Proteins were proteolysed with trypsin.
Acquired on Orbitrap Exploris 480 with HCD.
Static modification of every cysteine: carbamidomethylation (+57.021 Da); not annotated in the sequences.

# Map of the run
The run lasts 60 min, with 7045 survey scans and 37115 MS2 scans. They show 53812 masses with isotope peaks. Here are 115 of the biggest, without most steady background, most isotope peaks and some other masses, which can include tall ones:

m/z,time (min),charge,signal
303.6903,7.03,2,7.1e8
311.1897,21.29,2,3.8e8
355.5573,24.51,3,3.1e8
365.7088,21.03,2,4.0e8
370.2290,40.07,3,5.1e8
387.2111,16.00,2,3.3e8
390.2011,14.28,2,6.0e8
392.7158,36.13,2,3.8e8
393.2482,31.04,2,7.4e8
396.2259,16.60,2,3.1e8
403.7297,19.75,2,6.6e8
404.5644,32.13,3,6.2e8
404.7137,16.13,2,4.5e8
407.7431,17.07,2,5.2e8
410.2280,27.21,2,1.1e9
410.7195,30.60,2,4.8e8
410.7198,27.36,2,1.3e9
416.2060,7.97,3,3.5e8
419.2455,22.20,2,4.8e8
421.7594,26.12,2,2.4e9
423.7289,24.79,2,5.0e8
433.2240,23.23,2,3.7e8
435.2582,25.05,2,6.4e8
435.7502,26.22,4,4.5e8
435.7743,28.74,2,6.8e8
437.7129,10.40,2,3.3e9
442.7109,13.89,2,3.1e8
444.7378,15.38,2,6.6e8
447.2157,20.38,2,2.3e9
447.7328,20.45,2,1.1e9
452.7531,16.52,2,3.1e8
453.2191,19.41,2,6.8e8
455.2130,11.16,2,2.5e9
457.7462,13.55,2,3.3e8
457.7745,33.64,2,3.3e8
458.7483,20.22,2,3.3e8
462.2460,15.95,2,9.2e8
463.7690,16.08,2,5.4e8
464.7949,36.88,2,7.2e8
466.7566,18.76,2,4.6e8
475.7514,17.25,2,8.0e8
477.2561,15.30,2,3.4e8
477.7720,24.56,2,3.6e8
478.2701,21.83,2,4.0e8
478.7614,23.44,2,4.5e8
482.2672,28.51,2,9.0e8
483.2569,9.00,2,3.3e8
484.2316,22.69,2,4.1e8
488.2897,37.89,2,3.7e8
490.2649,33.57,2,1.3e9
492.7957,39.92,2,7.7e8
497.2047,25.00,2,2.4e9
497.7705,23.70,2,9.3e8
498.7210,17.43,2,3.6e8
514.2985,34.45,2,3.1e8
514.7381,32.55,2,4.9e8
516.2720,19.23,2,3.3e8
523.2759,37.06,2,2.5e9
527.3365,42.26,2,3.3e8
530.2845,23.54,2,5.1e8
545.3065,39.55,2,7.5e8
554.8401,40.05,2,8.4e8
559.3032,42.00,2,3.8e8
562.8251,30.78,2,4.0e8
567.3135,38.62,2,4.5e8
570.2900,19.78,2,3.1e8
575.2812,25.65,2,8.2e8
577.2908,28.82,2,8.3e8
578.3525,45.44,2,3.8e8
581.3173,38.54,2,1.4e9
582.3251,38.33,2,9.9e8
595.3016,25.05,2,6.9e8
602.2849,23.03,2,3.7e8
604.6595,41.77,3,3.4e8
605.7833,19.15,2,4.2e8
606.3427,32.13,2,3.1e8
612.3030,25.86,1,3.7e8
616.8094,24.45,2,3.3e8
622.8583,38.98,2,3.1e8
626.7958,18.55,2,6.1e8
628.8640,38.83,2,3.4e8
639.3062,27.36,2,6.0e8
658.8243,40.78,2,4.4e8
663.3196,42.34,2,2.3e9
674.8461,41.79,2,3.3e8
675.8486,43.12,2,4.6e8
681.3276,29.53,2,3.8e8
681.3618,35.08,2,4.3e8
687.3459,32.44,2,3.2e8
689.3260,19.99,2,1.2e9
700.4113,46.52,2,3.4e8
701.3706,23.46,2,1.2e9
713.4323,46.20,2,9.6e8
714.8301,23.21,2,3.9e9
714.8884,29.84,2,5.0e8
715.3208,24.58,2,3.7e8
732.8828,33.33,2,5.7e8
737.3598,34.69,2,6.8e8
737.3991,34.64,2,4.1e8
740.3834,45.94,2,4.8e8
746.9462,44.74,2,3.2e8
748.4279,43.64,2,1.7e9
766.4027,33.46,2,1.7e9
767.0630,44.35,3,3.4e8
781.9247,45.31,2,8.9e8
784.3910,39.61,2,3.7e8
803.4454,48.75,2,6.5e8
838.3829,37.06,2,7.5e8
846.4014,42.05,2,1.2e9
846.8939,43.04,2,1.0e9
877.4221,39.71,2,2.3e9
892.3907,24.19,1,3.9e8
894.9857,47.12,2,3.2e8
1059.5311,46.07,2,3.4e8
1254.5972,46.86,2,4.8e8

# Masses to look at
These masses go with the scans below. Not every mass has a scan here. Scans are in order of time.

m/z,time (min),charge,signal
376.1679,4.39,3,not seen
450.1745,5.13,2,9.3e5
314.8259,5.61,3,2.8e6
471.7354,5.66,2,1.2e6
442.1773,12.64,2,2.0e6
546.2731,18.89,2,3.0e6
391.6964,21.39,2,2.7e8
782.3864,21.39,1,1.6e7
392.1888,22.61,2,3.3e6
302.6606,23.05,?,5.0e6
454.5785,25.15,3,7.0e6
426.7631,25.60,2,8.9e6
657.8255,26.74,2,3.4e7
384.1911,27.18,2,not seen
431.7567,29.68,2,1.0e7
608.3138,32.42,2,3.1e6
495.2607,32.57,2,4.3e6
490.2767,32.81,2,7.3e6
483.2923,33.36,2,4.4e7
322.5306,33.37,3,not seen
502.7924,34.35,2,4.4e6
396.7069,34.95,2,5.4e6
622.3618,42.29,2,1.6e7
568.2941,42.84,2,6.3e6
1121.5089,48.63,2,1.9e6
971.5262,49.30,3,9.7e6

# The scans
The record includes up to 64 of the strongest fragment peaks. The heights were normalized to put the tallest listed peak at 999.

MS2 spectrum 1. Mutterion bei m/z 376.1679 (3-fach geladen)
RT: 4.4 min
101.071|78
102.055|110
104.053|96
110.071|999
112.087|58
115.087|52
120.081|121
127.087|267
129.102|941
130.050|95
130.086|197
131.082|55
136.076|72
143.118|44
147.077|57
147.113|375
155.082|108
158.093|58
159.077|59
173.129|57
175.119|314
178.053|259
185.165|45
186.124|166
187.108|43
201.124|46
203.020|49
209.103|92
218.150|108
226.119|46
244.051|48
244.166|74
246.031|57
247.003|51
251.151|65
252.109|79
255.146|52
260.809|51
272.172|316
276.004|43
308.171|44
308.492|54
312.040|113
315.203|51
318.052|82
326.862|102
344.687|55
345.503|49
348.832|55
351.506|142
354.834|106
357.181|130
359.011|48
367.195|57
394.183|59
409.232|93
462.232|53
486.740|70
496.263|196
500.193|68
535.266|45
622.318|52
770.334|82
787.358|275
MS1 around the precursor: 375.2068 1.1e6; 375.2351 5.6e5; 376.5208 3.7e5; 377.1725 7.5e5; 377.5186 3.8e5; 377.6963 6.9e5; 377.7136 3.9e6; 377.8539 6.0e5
ID: HNM(ox)TMSHPR
How sure: high
Alternative assignments: HNMTM(ox)SHPR, very low
Same sequence; the site is what is uncertain.
Fragment matches, taking the likeliest candidate: [(104.053, "imm(M)"), (110.071, "imm(H)"), (112.087, "imm(R-NH3)"), (158.093, "y1-NH3"), (175.119, "y1"), (252.109, "b2"), (255.146, "y2-NH3"), (272.172, "y2"), (354.834, "parent-CH4SO+++"), (409.232, "y3"), (496.263, "y4"), (500.193, "b4")]

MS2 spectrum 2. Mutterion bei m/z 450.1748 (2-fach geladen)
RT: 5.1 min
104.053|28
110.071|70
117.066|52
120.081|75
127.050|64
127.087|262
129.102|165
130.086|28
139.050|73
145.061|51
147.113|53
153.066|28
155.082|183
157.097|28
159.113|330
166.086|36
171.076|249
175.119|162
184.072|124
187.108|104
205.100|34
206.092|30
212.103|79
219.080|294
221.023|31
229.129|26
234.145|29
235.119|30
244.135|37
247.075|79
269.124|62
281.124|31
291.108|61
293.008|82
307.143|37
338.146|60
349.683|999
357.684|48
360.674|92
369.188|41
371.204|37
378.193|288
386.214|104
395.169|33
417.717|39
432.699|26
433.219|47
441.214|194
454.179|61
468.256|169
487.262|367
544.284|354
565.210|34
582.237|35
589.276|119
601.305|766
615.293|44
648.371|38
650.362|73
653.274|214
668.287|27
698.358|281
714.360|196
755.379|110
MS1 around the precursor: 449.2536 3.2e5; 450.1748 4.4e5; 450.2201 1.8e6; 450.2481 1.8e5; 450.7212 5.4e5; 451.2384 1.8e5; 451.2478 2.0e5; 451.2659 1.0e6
ID: DMAQM(ox)CK
How sure: high
Fragment matches: [(104.053, "imm(M)"), (129.102, "y1-H2O"), (130.086, "y1-NH3"), (147.113, "y1"), (219.080, "a2"), (247.075, "b2"), (307.143, "y2"), (454.179, "y3"), (565.210, "y4-NH3"), (582.237, "y4"), (589.276, "y5-CH4SO"), (653.274, "y5")]

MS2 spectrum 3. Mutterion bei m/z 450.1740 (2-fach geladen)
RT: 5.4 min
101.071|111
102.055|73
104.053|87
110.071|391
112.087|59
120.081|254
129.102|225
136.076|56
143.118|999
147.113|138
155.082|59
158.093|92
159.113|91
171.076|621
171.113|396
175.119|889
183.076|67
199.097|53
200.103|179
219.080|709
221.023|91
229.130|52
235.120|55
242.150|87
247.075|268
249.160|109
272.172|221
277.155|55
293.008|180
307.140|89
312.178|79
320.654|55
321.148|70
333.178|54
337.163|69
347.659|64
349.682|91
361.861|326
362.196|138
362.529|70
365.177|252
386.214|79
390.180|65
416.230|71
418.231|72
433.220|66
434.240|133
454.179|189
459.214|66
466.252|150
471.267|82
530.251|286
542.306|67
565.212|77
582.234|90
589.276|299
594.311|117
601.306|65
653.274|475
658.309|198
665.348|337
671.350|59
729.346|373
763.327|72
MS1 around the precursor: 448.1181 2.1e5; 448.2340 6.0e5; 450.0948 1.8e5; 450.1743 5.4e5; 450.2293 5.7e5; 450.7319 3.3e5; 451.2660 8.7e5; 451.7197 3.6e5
Same precursor as scan 2 and at about the same time. Recurring here: scan 2's b2, y1, y2, y3, y4 and y5.
ID: DMAQM(ox)CK
How sure: very high
Fragment matches: [(101.071, "imm(Q)"), (104.053, "imm(M)"), (129.102, "y1-H2O"), (147.113, "y1"), (219.080, "a2"), (247.075, "b2"), (307.140, "y2"), (390.180, "y3-CH4SO"), (454.179, "y3"), (565.212, "y4-NH3"), (582.234, "y4"), (589.276, "y5-CH4SO"), (653.274, "y5")]

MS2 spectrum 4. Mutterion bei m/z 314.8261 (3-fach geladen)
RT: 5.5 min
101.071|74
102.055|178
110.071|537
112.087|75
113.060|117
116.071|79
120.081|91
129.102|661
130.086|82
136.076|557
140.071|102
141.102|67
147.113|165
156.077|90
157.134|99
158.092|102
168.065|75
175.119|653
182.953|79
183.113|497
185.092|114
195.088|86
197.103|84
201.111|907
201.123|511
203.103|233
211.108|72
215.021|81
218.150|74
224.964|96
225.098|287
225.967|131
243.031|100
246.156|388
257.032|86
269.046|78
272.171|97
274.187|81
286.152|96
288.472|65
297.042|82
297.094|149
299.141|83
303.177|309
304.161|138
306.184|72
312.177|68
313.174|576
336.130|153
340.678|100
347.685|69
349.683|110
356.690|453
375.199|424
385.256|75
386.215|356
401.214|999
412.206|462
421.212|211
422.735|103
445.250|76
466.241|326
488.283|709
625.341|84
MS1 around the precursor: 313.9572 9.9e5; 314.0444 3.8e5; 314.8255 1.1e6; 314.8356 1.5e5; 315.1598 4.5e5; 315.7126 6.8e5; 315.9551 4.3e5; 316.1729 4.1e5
ID: TESHLEAR
How sure: very high
Fragment matches: [(102.055, "imm(E)"), (110.071, "imm(H)"), (112.087, "imm(R-NH3)"), (158.092, "y1-NH3"), (175.119, "y1"), (203.103, "a2"), (246.156, "y2"), (313.174, "y5++"), (347.685, "y6-H2O++"), (356.690, "y6++"), (375.199, "y3"), (412.206, "y7-H2O++"), (421.212, "y7++"), (488.283, "y4"), (625.341, "y5")]

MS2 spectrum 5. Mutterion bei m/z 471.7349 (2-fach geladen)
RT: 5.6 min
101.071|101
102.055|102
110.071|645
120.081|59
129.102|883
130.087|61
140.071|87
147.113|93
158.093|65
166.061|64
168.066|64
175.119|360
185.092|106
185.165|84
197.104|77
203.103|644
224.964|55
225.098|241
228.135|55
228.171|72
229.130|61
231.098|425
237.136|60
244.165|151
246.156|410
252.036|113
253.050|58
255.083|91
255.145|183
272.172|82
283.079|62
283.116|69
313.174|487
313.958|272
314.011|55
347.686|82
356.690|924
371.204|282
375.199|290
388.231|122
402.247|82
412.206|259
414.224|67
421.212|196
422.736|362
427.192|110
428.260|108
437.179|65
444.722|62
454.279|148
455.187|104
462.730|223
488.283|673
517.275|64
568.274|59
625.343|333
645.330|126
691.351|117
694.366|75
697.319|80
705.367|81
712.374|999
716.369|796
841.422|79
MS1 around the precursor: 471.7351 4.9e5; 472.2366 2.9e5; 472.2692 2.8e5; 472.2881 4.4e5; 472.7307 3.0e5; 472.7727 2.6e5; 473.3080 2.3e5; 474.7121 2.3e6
Same neutral mass as scan 4, at another charge and at about the same time. The peaks in common include that scan's y1, y2, y3, y4, y5, y5++, y6++ and y7++.
ID: TESHLEAR
How sure: very high
Fragment matches: [(102.055, "imm(E)"), (110.071, "imm(H)"), (158.093, "y1-NH3"), (175.119, "y1"), (197.104, "internal SH-CO"), (203.103, "a2"), (225.098, "internal SH"), (229.130, "y2-NH3"), (231.098, "b2"), (246.156, "y2"), (313.174, "y5++"), (347.686, "y6-H2O++"), (356.690, "y6++"), (375.199, "y3"), (412.206, "y7-H2O++"), (421.212, "y7++"), (427.192, "a4"), (437.179, "b4-H2O"), (455.187, "b4"), (462.730, "parent-H2O++"), (488.283, "y4"), (568.274, "b5"), (625.343, "y5"), (694.366, "y6-H2O"), (697.319, "b6"), (712.374, "y6"), (841.422, "y7")]

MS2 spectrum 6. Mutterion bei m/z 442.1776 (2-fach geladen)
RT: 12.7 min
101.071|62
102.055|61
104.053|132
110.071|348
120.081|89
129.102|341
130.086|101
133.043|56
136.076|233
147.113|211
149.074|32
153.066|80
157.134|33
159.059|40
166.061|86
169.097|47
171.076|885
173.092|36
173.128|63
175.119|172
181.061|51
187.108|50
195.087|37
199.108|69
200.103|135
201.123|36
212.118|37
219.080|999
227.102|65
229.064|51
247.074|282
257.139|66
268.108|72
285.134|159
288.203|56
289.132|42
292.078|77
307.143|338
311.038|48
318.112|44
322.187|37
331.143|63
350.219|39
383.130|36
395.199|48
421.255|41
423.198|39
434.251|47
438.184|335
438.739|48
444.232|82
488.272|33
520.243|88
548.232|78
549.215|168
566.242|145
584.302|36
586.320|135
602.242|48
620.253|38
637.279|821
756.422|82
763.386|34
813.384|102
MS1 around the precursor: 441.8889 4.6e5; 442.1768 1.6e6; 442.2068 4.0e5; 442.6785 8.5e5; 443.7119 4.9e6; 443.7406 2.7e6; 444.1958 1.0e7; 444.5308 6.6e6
Compared with scan 3, the neutral mass is about 15.99 Da lighter. Shared peaks include scan 3's b2, y1 and y2. Shifted by that mass: scan 3's y3 to 438.184, y4 to 566.242, y5 to 637.279.
ID: DMAQMCK
How sure: very high
Fragment matches: [(101.071, "imm(Q)"), (104.053, "imm(M)"), (129.102, "y1-H2O"), (130.086, "y1-NH3"), (133.043, "imm(C(cam))"), (147.113, "y1"), (200.103, "internal AQ"), (219.080, "a2"), (229.064, "b2-H2O"), (247.074, "b2"), (289.132, "y2-H2O"), (292.078, "internal MC"), (307.143, "y2"), (318.112, "b3"), (331.143, "internal MAQ"), (438.184, "y3"), (548.232, "y4-H2O"), (549.215, "y4-NH3"), (566.242, "y4"), (620.253, "y5-NH3"), (637.279, "y5")]

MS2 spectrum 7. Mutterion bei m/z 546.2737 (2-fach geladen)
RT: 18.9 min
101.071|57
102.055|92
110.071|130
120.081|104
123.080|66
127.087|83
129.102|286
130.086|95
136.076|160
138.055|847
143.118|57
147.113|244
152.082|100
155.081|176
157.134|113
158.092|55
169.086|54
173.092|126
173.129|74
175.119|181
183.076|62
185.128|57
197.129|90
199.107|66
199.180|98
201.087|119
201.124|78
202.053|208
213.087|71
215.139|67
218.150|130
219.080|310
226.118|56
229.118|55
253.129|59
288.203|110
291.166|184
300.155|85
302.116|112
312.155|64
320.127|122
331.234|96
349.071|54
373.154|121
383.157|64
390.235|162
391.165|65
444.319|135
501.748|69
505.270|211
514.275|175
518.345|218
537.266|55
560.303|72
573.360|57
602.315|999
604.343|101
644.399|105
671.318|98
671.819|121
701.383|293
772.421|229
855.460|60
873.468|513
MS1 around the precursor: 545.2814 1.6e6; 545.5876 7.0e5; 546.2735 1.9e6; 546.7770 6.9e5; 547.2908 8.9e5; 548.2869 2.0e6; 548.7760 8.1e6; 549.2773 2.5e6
ID: AM(ox)TAVPDVSGK
How sure: very high
Fragment matches: [(129.102, "y1-H2O"), (130.086, "y1-NH3"), (147.113, "y1"), (155.081, "b2-CH4SO"), (173.092, "internal TA"), (197.129, "internal VP"), (213.087, "internal PD"), (219.080, "b2"), (291.166, "y3"), (302.116, "b3-H2O"), (312.155, "internal VPD"), (320.127, "b3"), (373.154, "b4-H2O"), (390.235, "y4"), (391.165, "b4"), (501.748, "y10-H2O++"), (514.275, "parent-CH4SO++"), (537.266, "parent-H2O++"), (602.315, "y6"), (701.383, "y7"), (772.421, "y8"), (855.460, "y9-H2O"), (873.468, "y9")]

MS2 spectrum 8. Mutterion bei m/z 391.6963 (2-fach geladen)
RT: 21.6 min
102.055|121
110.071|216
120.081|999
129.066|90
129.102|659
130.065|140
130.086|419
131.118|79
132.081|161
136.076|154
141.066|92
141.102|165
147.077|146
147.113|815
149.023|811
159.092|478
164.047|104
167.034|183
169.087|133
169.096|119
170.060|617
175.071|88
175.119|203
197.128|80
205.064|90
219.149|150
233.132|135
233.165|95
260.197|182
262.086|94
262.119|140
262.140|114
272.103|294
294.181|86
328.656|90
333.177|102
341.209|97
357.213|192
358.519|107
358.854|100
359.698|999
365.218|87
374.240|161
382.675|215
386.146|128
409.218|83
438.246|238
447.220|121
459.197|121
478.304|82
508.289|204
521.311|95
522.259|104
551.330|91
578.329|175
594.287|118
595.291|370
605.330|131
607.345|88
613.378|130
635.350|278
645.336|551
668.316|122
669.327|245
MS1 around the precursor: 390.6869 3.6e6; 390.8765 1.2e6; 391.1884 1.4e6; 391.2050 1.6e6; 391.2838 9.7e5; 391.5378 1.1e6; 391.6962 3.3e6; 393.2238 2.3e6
ID: M(ox)GGFNLK
How sure: very high
Fragment matches: [(120.081, "imm(F)"), (129.102, "y1-H2O"), (130.086, "y1-NH3"), (141.066, "b2-CH4SO"), (147.113, "y1"), (205.064, "b2"), (260.197, "y2"), (262.086, "b3"), (262.119, "internal GGF"), (357.213, "y3-NH3"), (359.698, "parent-CH4SO++"), (374.240, "y3"), (459.197, "b5-CH4SO"), (521.311, "y4"), (578.329, "y5"), (635.350, "y6")]

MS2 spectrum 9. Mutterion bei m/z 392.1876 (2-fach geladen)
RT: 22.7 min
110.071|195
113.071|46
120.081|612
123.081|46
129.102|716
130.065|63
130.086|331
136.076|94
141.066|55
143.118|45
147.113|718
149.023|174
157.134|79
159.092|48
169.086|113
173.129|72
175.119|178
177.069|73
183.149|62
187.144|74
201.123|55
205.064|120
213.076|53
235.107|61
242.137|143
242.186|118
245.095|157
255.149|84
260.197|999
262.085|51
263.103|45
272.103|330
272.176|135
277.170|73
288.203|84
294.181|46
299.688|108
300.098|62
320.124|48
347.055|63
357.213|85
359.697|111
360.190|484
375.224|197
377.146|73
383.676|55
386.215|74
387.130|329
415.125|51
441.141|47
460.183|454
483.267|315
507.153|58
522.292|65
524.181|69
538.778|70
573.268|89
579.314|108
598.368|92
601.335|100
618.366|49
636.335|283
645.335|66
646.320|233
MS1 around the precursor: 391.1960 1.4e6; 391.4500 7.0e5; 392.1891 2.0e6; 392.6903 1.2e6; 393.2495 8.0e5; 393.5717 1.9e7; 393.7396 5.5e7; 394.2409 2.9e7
Relative to scan 8, the neutral mass is about 0.98 Da heavier. Shared peaks include scan 8's b2, b3, y1 and y2. Shifted by that mass: scan 8's y3 to 375.224, y4 to 522.292, y5 to 579.314, y6 to 636.335.
ID: M(ox)GGFN(deam)LK
How sure: very high
Fragment matches: [(120.081, "imm(F)"), (129.102, "y1-H2O"), (130.086, "y1-NH3"), (141.066, "b2-CH4SO"), (147.113, "y1"), (177.069, "a2"), (205.064, "b2"), (242.186, "y2-H2O"), (260.197, "y2"), (262.085, "b3"), (320.124, "internal GFN(deam)"), (357.213, "y3-H2O"), (360.190, "parent-CH4SO++"), (375.224, "y3"), (377.146, "internal GGFN(deam)"), (383.676, "parent-NH3++"), (460.183, "b5-CH4SO"), (507.153, "b5-NH3"), (522.292, "y4"), (524.181, "b5"), (573.268, "b6-CH4SO"), (579.314, "y5"), (636.335, "y6")]

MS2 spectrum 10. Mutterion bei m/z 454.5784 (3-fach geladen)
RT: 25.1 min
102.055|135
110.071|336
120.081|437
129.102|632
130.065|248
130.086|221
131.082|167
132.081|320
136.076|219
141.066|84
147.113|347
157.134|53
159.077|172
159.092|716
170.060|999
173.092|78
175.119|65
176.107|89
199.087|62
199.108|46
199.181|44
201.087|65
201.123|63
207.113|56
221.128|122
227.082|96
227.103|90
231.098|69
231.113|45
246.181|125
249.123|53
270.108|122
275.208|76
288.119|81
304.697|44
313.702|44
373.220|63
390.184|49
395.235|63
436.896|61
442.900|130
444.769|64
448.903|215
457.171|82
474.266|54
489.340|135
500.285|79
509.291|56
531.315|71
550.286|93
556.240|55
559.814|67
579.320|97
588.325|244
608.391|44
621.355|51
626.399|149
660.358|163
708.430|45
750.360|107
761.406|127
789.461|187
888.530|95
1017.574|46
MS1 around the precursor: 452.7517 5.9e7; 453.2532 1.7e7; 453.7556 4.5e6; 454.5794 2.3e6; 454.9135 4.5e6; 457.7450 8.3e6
ID: WGTEVYHTLKK
How sure: very high
Fragment matches: [(102.055, "imm(E)"), (110.071, "imm(H)"), (129.102, "y1-H2O"), (130.086, "y1-NH3"), (136.076, "imm(Y)"), (147.113, "y1"), (159.092, "imm(W)"), (270.108, "internal GTE-H2O"), (275.208, "y2"), (288.119, "internal GTE"), (304.697, "y5-H2O++"), (313.702, "y5++"), (395.235, "y6++"), (444.769, "y7++"), (448.903, "parent-NH3+++"), (489.340, "y4"), (500.285, "y8-H2O++"), (509.291, "y8++"), (559.814, "y9++"), (579.320, "y10-H2O++"), (588.325, "y10++"), (608.391, "y5-H2O"), (626.399, "y5"), (789.461, "y6"), (888.530, "y7"), (1017.574, "y8")]

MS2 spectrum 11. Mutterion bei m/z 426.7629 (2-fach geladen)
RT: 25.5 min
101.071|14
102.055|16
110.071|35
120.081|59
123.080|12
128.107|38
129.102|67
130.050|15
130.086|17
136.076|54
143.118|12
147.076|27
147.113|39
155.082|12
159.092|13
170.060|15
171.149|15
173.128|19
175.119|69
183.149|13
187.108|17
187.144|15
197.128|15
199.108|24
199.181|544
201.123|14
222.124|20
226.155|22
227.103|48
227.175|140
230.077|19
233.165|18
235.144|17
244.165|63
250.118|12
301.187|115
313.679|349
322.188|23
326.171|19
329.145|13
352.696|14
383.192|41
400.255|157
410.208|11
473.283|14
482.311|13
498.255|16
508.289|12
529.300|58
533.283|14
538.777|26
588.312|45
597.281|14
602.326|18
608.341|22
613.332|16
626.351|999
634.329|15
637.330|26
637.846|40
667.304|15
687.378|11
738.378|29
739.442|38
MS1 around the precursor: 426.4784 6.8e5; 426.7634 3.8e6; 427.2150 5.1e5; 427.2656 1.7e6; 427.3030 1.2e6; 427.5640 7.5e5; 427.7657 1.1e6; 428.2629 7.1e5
ID: ILPEVGPK
How sure: very high
Fragment matches: [(102.055, "imm(E)"), (129.102, "y1-H2O"), (130.086, "y1-NH3"), (147.113, "y1"), (155.082, "internal GP"), (199.108, "internal PE-CO"), (199.181, "a2"), (226.155, "y2-H2O"), (227.103, "internal PE"), (227.175, "b2"), (244.165, "y2"), (301.187, "y3"), (313.679, "y6++"), (326.171, "internal PEV"), (383.192, "internal PEVG"), (400.255, "y4"), (529.300, "y5"), (608.341, "y6-H2O"), (626.351, "y6")]

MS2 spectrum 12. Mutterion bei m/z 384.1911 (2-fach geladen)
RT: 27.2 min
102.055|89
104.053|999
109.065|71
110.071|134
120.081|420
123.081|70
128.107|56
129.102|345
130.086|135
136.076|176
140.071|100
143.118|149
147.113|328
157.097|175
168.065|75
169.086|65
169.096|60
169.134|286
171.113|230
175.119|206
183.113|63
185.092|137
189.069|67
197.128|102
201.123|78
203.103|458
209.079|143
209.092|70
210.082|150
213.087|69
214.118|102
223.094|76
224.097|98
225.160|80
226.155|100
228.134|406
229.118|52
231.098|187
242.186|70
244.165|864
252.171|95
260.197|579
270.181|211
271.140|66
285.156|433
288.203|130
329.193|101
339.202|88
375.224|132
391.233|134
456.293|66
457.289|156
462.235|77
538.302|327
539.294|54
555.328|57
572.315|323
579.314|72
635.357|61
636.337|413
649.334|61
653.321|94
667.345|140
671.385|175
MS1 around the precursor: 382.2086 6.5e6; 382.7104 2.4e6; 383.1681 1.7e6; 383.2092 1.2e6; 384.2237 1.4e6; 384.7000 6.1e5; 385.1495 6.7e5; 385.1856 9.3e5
Relative to scan 9, this peptide measures about 15.99 Da lighter. The peaks in common include scan 9's y1, y2, y3, y5 and y6. Shifted by that mass: that scan's b2 to 189.069.
ID: MGGFN(deam)LK
How sure: very high
Fragment matches: [(104.053, "imm(M)"), (120.081, "imm(F)"), (129.102, "y1-H2O"), (130.086, "y1-NH3"), (147.113, "y1"), (189.069, "b2"), (242.186, "y2-H2O"), (260.197, "y2"), (375.224, "y3"), (579.314, "y5"), (636.337, "y6")]

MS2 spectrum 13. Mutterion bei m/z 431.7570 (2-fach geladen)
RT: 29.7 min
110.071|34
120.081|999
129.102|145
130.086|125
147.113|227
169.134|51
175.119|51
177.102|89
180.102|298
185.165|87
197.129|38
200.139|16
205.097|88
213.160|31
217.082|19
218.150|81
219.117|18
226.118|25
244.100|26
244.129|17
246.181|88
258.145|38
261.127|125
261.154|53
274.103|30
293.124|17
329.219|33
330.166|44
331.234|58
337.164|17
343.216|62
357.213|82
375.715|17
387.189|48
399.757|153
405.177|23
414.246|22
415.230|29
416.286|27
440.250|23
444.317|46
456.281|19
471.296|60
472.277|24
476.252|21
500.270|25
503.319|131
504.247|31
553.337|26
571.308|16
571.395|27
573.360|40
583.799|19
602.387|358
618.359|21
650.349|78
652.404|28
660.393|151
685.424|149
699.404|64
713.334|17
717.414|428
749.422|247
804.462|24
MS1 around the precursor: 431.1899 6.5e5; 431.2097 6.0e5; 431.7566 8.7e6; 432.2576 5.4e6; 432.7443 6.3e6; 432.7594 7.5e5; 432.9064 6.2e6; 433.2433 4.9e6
ID: IM(ox)VSGLVK
How sure: very high
Fragment matches: [(129.102, "y1-H2O"), (130.086, "y1-NH3"), (147.113, "y1"), (197.129, "b2-CH4SO"), (226.118, "internal VSG-H2O"), (244.129, "internal VSG"), (246.181, "y2"), (258.145, "internal SGL"), (261.127, "b2"), (357.213, "internal VSGL"), (399.757, "parent-CH4SO++"), (416.286, "y4"), (440.250, "b5-CH4SO"), (476.252, "a5"), (503.319, "y5"), (504.247, "b5"), (553.337, "b6-CH4SO"), (602.387, "y6"), (652.404, "b7-CH4SO"), (685.424, "y7-CH4SO"), (749.422, "y7")]
Probable second peptide in the scan: FGSELLAK [z=2] - b2 205.097, y2 218.150, y3 331.234, y4 444.317, y5 573.360, y6 660.393, y7 717.414

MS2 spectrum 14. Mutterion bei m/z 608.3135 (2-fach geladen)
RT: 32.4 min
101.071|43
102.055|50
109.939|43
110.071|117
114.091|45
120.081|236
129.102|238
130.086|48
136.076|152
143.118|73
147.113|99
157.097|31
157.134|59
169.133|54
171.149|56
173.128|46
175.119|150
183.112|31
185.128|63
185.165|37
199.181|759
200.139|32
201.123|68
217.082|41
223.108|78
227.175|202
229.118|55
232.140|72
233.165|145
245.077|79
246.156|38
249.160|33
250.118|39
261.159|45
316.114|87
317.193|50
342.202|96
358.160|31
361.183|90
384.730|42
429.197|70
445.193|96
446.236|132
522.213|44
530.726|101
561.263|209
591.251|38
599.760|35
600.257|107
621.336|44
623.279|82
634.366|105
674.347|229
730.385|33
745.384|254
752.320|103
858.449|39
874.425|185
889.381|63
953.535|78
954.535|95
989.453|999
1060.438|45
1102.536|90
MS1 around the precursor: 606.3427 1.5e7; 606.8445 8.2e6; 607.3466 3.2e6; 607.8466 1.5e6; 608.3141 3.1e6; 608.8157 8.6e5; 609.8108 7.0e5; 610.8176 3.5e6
ID: LIDEAIDEAAR
How sure: very high
Fragment matches: [(102.055, "imm(E)"), (157.134, "internal AI-CO"), (175.119, "y1"), (185.128, "internal AI"), (199.181, "a2"), (201.123, "internal ID-CO"), (217.082, "internal DE-CO"), (227.175, "b2"), (229.118, "internal ID"), (245.077, "internal DE"), (246.156, "y2"), (316.114, "internal DEA"), (317.193, "y3"), (342.202, "b3"), (358.160, "internal IDE"), (429.197, "internal IDEA"), (446.236, "y4"), (561.263, "y5"), (674.347, "y6"), (745.384, "y7"), (874.425, "y8"), (989.453, "y9"), (1102.536, "y10")]

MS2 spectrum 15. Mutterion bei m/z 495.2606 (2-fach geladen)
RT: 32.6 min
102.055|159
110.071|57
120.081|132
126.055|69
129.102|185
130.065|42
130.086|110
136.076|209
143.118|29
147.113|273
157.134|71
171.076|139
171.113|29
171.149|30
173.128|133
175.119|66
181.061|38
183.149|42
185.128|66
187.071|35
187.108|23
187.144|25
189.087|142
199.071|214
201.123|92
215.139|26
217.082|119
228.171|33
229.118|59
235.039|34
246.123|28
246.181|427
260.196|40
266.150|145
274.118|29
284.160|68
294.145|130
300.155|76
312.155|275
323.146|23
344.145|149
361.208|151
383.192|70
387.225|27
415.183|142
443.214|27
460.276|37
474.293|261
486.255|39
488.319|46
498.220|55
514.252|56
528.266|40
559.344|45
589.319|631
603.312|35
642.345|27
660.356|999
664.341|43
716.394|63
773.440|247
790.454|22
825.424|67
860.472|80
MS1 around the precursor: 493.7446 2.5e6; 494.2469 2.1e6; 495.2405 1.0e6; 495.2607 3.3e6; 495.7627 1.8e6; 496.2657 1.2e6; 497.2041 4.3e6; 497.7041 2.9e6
ID: ESLADLDVK
How sure: very high
Fragment matches: [(102.055, "a1"), (129.102, "y1-H2O"), (130.086, "y1-NH3"), (147.113, "y1"), (157.134, "internal LA-CO"), (173.128, "internal SL-CO"), (185.128, "internal LA"), (187.071, "internal AD"), (189.087, "a2"), (199.071, "b2-H2O"), (201.123, "internal SL"), (217.082, "b2"), (228.171, "y2-H2O"), (229.118, "internal DL"), (246.181, "y2"), (300.155, "internal LAD"), (312.155, "b3-H2O"), (344.145, "internal DLD"), (361.208, "y3"), (383.192, "b4-H2O"), (387.225, "y7++"), (415.183, "internal ADLD"), (443.214, "internal DLDV"), (474.293, "y4"), (486.255, "parent-H2O++"), (498.220, "b5-H2O"), (589.319, "y5"), (642.345, "y6-H2O"), (660.356, "y6"), (773.440, "y7"), (860.472, "y8")]

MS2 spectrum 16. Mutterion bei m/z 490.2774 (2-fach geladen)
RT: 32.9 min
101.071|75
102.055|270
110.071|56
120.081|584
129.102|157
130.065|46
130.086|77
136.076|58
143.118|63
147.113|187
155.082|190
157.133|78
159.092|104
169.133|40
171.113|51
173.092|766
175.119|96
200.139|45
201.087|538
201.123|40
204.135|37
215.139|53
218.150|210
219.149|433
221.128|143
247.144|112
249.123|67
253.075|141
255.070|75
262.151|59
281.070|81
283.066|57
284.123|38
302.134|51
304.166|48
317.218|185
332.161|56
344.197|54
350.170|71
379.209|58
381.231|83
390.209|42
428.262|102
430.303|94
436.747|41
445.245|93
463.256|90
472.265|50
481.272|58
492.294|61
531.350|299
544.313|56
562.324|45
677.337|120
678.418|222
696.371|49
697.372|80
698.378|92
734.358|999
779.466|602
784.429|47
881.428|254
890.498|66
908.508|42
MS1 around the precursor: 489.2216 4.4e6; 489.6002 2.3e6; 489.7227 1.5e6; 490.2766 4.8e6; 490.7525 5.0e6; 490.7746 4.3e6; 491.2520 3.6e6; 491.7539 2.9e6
ID: AQ(deam)TFTLVAK
How sure: very high
Fragment matches: [(120.081, "imm(F)"), (129.102, "y1-H2O"), (130.086, "y1-NH3"), (143.118, "internal VA-CO"), (147.113, "y1"), (171.113, "internal VA"), (173.092, "a2"), (200.139, "y2-H2O"), (201.087, "b2"), (201.123, "y2-NH3"), (215.139, "internal TL"), (218.150, "y2"), (221.128, "internal TF-CO"), (249.123, "internal TF"), (284.123, "b3-H2O"), (302.134, "b3"), (317.218, "y3"), (332.161, "internal TFT-H2O"), (350.170, "internal TFT"), (381.231, "y7-H2O++"), (430.303, "y4"), (463.256, "internal TFTL"), (481.272, "parent-H2O++"), (531.350, "y5"), (678.418, "y6"), (779.466, "y7"), (890.498, "y8-H2O"), (908.508, "y8")]

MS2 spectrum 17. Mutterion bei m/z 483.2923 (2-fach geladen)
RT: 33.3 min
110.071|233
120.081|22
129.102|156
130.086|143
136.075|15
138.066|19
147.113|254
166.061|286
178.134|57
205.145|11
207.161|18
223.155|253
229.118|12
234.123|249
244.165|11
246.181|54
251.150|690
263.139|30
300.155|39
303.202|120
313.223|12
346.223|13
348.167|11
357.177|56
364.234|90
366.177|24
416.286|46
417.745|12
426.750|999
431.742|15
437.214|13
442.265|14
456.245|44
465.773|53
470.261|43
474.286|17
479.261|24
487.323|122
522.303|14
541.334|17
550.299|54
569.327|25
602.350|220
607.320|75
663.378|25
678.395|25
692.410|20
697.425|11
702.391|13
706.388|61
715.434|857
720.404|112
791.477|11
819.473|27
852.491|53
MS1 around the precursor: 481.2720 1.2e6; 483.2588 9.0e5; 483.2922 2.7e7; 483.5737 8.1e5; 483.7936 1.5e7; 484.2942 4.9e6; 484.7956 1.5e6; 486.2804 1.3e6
ID: LHLDALGVK
How sure: very high
Fragment matches: [(110.071, "imm(H)"), (129.102, "y1-H2O"), (130.086, "y1-NH3"), (147.113, "y1"), (223.155, "a2"), (229.118, "internal LD"), (244.165, "y5++"), (246.181, "y2"), (251.150, "b2"), (300.155, "internal LDA"), (303.202, "y3"), (346.223, "b3-H2O"), (357.177, "internal DALG"), (364.234, "b3"), (366.177, "internal HLD"), (416.286, "y4"), (417.745, "y8-H2O++"), (426.750, "y8++"), (437.214, "internal HLDA"), (474.286, "parent-H2O++"), (479.261, "b4"), (487.323, "y5"), (522.303, "a5"), (550.299, "b5"), (602.350, "y6"), (663.378, "b6"), (692.410, "a7"), (697.425, "y7-H2O"), (702.391, "b7-H2O"), (715.434, "y7"), (720.404, "b7"), (791.477, "a8"), (819.473, "b8"), (852.491, "y8")]

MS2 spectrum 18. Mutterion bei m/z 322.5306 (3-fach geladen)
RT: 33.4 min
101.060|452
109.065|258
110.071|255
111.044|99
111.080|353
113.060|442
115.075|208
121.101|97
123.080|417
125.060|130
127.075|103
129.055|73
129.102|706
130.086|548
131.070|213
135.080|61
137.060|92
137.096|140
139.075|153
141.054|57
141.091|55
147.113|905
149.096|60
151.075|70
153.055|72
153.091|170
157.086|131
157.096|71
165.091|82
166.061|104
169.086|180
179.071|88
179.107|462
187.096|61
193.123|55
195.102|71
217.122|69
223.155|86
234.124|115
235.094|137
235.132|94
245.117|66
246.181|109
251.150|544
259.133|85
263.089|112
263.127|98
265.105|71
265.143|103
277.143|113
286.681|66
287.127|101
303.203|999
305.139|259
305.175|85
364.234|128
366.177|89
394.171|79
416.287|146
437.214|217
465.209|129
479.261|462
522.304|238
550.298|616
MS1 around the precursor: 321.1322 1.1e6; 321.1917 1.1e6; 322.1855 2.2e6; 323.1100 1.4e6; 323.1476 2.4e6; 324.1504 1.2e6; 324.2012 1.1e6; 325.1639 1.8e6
Same neutral mass as scan 17, in a different charge state and at about the same time. Recurring here: scan 17's b2, b3, b4, b5, y1, y2, y3 and y4.
ID: LHLDALGVK
How sure: very high
Fragment matches: [(110.071, "imm(H)"), (129.102, "y1-H2O"), (130.086, "y1-NH3"), (147.113, "y1"), (223.155, "a2"), (246.181, "y2"), (251.150, "b2"), (303.203, "y3"), (364.234, "b3"), (366.177, "internal HLD"), (416.287, "y4"), (437.214, "internal HLDA"), (479.261, "b4"), (522.304, "a5"), (550.298, "b5")]

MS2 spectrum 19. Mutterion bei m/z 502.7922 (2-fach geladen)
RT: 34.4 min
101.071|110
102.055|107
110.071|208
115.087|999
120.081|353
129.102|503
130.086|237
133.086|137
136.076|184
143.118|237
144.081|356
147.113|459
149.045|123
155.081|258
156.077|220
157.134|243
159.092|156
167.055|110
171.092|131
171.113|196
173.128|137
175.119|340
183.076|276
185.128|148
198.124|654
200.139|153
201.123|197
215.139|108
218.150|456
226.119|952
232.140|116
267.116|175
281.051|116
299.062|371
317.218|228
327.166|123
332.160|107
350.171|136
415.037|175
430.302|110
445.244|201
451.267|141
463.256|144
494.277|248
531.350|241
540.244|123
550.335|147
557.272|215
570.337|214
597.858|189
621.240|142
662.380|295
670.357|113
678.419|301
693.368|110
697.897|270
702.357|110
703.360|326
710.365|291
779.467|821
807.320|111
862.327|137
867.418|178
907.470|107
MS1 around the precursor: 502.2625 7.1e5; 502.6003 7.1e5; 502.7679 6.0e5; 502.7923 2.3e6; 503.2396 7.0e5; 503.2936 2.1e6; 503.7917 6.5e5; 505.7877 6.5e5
Relative to scan 16, this peptide measures about 25.03 Da heavier. Shared peaks include scan 16's y1, y2, y3, y4, y5, y6 and y7. Moved by the same mass: scan 16's b2 to 226.119, b3 to 327.166.
ID: (+26)-AQTFTLVAK
How sure: high
Fragment matches: [(101.071, "imm(Q)"), (120.081, "imm(F)"), (129.102, "y1-H2O"), (130.086, "y1-NH3"), (147.113, "y1"), (198.124, "a2"), (200.139, "y2-H2O"), (201.123, "y2-NH3"), (218.150, "y2"), (226.119, "b2"), (317.218, "y3"), (327.166, "b3"), (332.160, "internal TFT-H2O"), (350.171, "internal TFT"), (430.302, "y4"), (463.256, "internal TFTL"), (494.277, "parent-NH3++"), (531.350, "y5"), (557.272, "b5-H2O"), (670.357, "b6-H2O"), (678.419, "y6"), (779.467, "y7")]

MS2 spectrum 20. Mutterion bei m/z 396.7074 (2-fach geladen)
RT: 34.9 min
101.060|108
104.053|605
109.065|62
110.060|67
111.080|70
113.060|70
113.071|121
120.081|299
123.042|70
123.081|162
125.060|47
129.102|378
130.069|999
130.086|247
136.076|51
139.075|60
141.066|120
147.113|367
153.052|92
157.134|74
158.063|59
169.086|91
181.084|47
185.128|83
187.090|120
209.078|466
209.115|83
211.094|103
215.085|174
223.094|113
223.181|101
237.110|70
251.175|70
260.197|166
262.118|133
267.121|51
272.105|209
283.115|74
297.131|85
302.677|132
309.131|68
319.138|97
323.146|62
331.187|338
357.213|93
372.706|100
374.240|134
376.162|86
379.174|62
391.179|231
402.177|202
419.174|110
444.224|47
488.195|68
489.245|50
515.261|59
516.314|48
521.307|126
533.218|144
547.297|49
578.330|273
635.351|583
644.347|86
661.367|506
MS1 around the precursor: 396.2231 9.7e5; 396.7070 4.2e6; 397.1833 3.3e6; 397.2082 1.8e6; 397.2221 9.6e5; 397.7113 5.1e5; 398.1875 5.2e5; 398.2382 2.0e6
Against scan 8, the neutral mass is about 10.02 Da heavier. The peaks in common include that scan's y1, y2, y3, y4, y5 and y6. Shifted by that mass: scan 8's b2 to 215.085, b3 to 272.105.
ID: (+26)-MGGFNLK
How sure: high
Fragment matches: [(104.053, "imm(M)"), (120.081, "imm(F)"), (129.102, "y1-H2O"), (130.069, "a1"), (130.086, "y1-NH3"), (147.113, "y1"), (158.063, "b1"), (187.090, "a2"), (215.085, "b2"), (260.197, "y2"), (262.118, "internal FN"), (272.105, "b3"), (319.138, "internal GFN"), (357.213, "y3-NH3"), (374.240, "y3"), (376.162, "internal GGFN"), (391.179, "a4"), (419.174, "b4"), (521.307, "y4"), (533.218, "b5"), (578.330, "y5"), (635.351, "y6")]

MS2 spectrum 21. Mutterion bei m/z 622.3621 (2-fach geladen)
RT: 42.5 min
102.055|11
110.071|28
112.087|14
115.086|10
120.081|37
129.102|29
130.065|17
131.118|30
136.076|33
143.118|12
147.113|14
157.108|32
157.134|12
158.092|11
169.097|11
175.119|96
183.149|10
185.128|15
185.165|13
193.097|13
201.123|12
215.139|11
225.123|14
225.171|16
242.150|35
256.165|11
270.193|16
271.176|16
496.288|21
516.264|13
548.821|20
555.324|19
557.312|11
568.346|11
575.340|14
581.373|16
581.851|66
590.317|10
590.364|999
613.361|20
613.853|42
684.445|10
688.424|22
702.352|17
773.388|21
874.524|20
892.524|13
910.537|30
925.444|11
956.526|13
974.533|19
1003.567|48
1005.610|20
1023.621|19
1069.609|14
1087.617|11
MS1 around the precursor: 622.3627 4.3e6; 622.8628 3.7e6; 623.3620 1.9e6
ID: RLPELM(ox)SLLR
How sure: high
Fragment matches: [(102.055, "imm(E)"), (112.087, "imm(R-NH3)"), (157.108, "y1-H2O"), (158.092, "y1-NH3"), (175.119, "y1"), (270.193, "b2"), (271.176, "y2-NH3"), (496.288, "b4"), (590.364, "parent-CH4SO++"), (613.361, "parent-H2O++"), (613.853, "parent-NH3++"), (684.445, "y6-CH4SO"), (892.524, "b8-CH4SO"), (910.537, "y8-CH4SO"), (956.526, "b8"), (974.533, "y8"), (1005.610, "b9-CH4SO"), (1023.621, "y9-CH4SO"), (1069.609, "b9"), (1087.617, "y9")]

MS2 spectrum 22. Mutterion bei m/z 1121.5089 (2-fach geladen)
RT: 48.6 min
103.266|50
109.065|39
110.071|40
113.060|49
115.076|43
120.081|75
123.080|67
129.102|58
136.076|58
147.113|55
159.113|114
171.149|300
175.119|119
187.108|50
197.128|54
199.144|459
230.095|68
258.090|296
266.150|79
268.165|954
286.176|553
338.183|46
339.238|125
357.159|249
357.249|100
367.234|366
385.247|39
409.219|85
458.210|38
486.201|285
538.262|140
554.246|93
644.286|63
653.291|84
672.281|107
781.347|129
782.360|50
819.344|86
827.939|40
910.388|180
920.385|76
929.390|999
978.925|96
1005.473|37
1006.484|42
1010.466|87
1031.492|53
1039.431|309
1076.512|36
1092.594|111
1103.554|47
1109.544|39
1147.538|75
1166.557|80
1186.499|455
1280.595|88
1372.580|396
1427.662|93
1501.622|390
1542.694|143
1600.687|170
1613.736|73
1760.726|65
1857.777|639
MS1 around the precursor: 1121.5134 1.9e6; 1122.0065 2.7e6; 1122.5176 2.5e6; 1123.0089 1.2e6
ID: VVSVPCVEWFEEQDEAYR
How sure: very high
Fragment matches: [(120.081, "imm(F)"), (136.076, "imm(Y)"), (159.113, "internal VS-CO"), (171.149, "a2"), (175.119, "y1"), (187.108, "internal VS"), (197.128, "internal VP"), (199.144, "b2"), (230.095, "internal PC-CO"), (258.090, "internal PC"), (268.165, "b3-H2O"), (286.176, "b3"), (338.183, "y2"), (357.159, "internal VPC"), (357.249, "a4"), (367.234, "b4-H2O"), (385.247, "b4"), (409.219, "y3"), (486.201, "internal PCVE"), (538.262, "y4"), (653.291, "y5"), (672.281, "internal PCVEW"), (781.347, "y6"), (819.344, "internal PCVEWF"), (910.388, "y7"), (920.385, "y14-H2O++"), (929.390, "y14++"), (978.925, "y15++"), (1039.431, "y8"), (1186.499, "y9"), (1372.580, "y10"), (1501.622, "y11"), (1600.687, "y12"), (1760.726, "y13"), (1857.777, "y14")]

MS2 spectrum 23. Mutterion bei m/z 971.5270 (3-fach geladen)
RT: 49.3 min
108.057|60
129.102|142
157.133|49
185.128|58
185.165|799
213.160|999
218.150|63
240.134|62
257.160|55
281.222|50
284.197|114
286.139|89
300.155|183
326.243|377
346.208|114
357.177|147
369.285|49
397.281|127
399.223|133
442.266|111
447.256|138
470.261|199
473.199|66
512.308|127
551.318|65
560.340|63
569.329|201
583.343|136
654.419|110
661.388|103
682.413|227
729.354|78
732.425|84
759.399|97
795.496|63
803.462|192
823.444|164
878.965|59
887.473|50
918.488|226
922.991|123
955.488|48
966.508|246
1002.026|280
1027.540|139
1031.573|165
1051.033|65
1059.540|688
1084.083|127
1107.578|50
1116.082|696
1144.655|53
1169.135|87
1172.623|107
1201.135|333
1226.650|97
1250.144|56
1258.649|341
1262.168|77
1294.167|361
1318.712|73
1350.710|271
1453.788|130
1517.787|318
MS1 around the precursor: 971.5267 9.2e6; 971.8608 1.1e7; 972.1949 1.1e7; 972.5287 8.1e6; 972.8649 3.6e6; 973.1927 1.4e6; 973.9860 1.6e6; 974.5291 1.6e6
ID: LVLADGLIDASAQKPEM(ox)IIDAATLTGAAK
How sure: very high
Fragment matches: [(129.102, "y1-H2O"), (157.133, "internal LA-CO"), (185.128, "internal LA"), (185.165, "a2"), (213.160, "b2"), (218.150, "y2"), (257.160, "internal QK"), (284.197, "internal VLA"), (286.139, "internal DGL"), (300.155, "internal LAD"), (326.243, "b3"), (346.208, "y4"), (357.177, "internal LADG"), (369.285, "a4"), (397.281, "b4"), (399.223, "internal VLAD"), (447.256, "y5"), (512.308, "b5"), (551.318, "b6-H2O"), (560.340, "y6"), (569.329, "b6"), (654.419, "a7"), (661.388, "y7"), (682.413, "b7"), (732.425, "y8"), (759.399, "y15++"), (795.496, "b8"), (803.462, "y9"), (823.444, "y16++"), (878.965, "y17-NH3++"), (887.473, "y17++"), (918.488, "y10"), (922.991, "y18++"), (966.508, "y19++"), (1002.026, "y20++"), (1027.540, "y21-CH4SO++"), (1031.573, "y11"), (1051.033, "y21-NH3++"), (1059.540, "y21++"), (1084.083, "y22-CH4SO++"), (1107.578, "y22-NH3++"), (1116.082, "y22++"), (1144.655, "y12"), (1169.135, "y24-CH4SO++"), (1172.623, "y23++"), (1201.135, "y24++"), (1226.650, "y25-CH4SO++"), (1250.144, "y25-NH3++"), (1258.649, "y25++"), (1262.168, "y26-CH4SO++"), (1294.167, "y26++"), (1318.712, "y27-CH4SO++"), (1350.710, "y27++"), (1453.788, "y15-CH4SO"), (1517.787, "y15")]

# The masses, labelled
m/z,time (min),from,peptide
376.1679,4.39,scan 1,HNM(ox)TMSHPR (site uncertain)
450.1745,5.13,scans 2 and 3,DMAQM(ox)CK
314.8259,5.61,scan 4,TESHLEAR
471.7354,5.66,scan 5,TESHLEAR
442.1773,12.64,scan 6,DMAQMCK
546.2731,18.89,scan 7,AM(ox)TAVPDVSGK
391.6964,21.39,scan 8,M(ox)GGFNLK
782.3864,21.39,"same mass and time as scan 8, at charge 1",M(ox)GGFNLK
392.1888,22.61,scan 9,M(ox)GGFN(deam)LK
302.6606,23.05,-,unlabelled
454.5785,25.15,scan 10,WGTEVYHTLKK
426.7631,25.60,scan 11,ILPEVGPK
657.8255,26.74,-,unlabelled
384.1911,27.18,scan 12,MGGFN(deam)LK
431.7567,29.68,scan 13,IM(ox)VSGLVK
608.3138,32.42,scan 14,LIDEAIDEAAR
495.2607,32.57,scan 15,ESLADLDVK
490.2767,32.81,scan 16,AQ(deam)TFTLVAK
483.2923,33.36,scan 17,LHLDALGVK
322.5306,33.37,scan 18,LHLDALGVK
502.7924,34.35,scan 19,(+26)-AQTFTLVAK
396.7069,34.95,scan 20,(+26)-MGGFNLK
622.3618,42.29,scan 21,RLPELM(ox)SLLR
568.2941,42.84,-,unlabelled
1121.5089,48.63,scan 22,VVSVPCVEWFEEQDEAYR
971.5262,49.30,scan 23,LVLADGLIDASAQKPEM(ox)IIDAATLTGAAK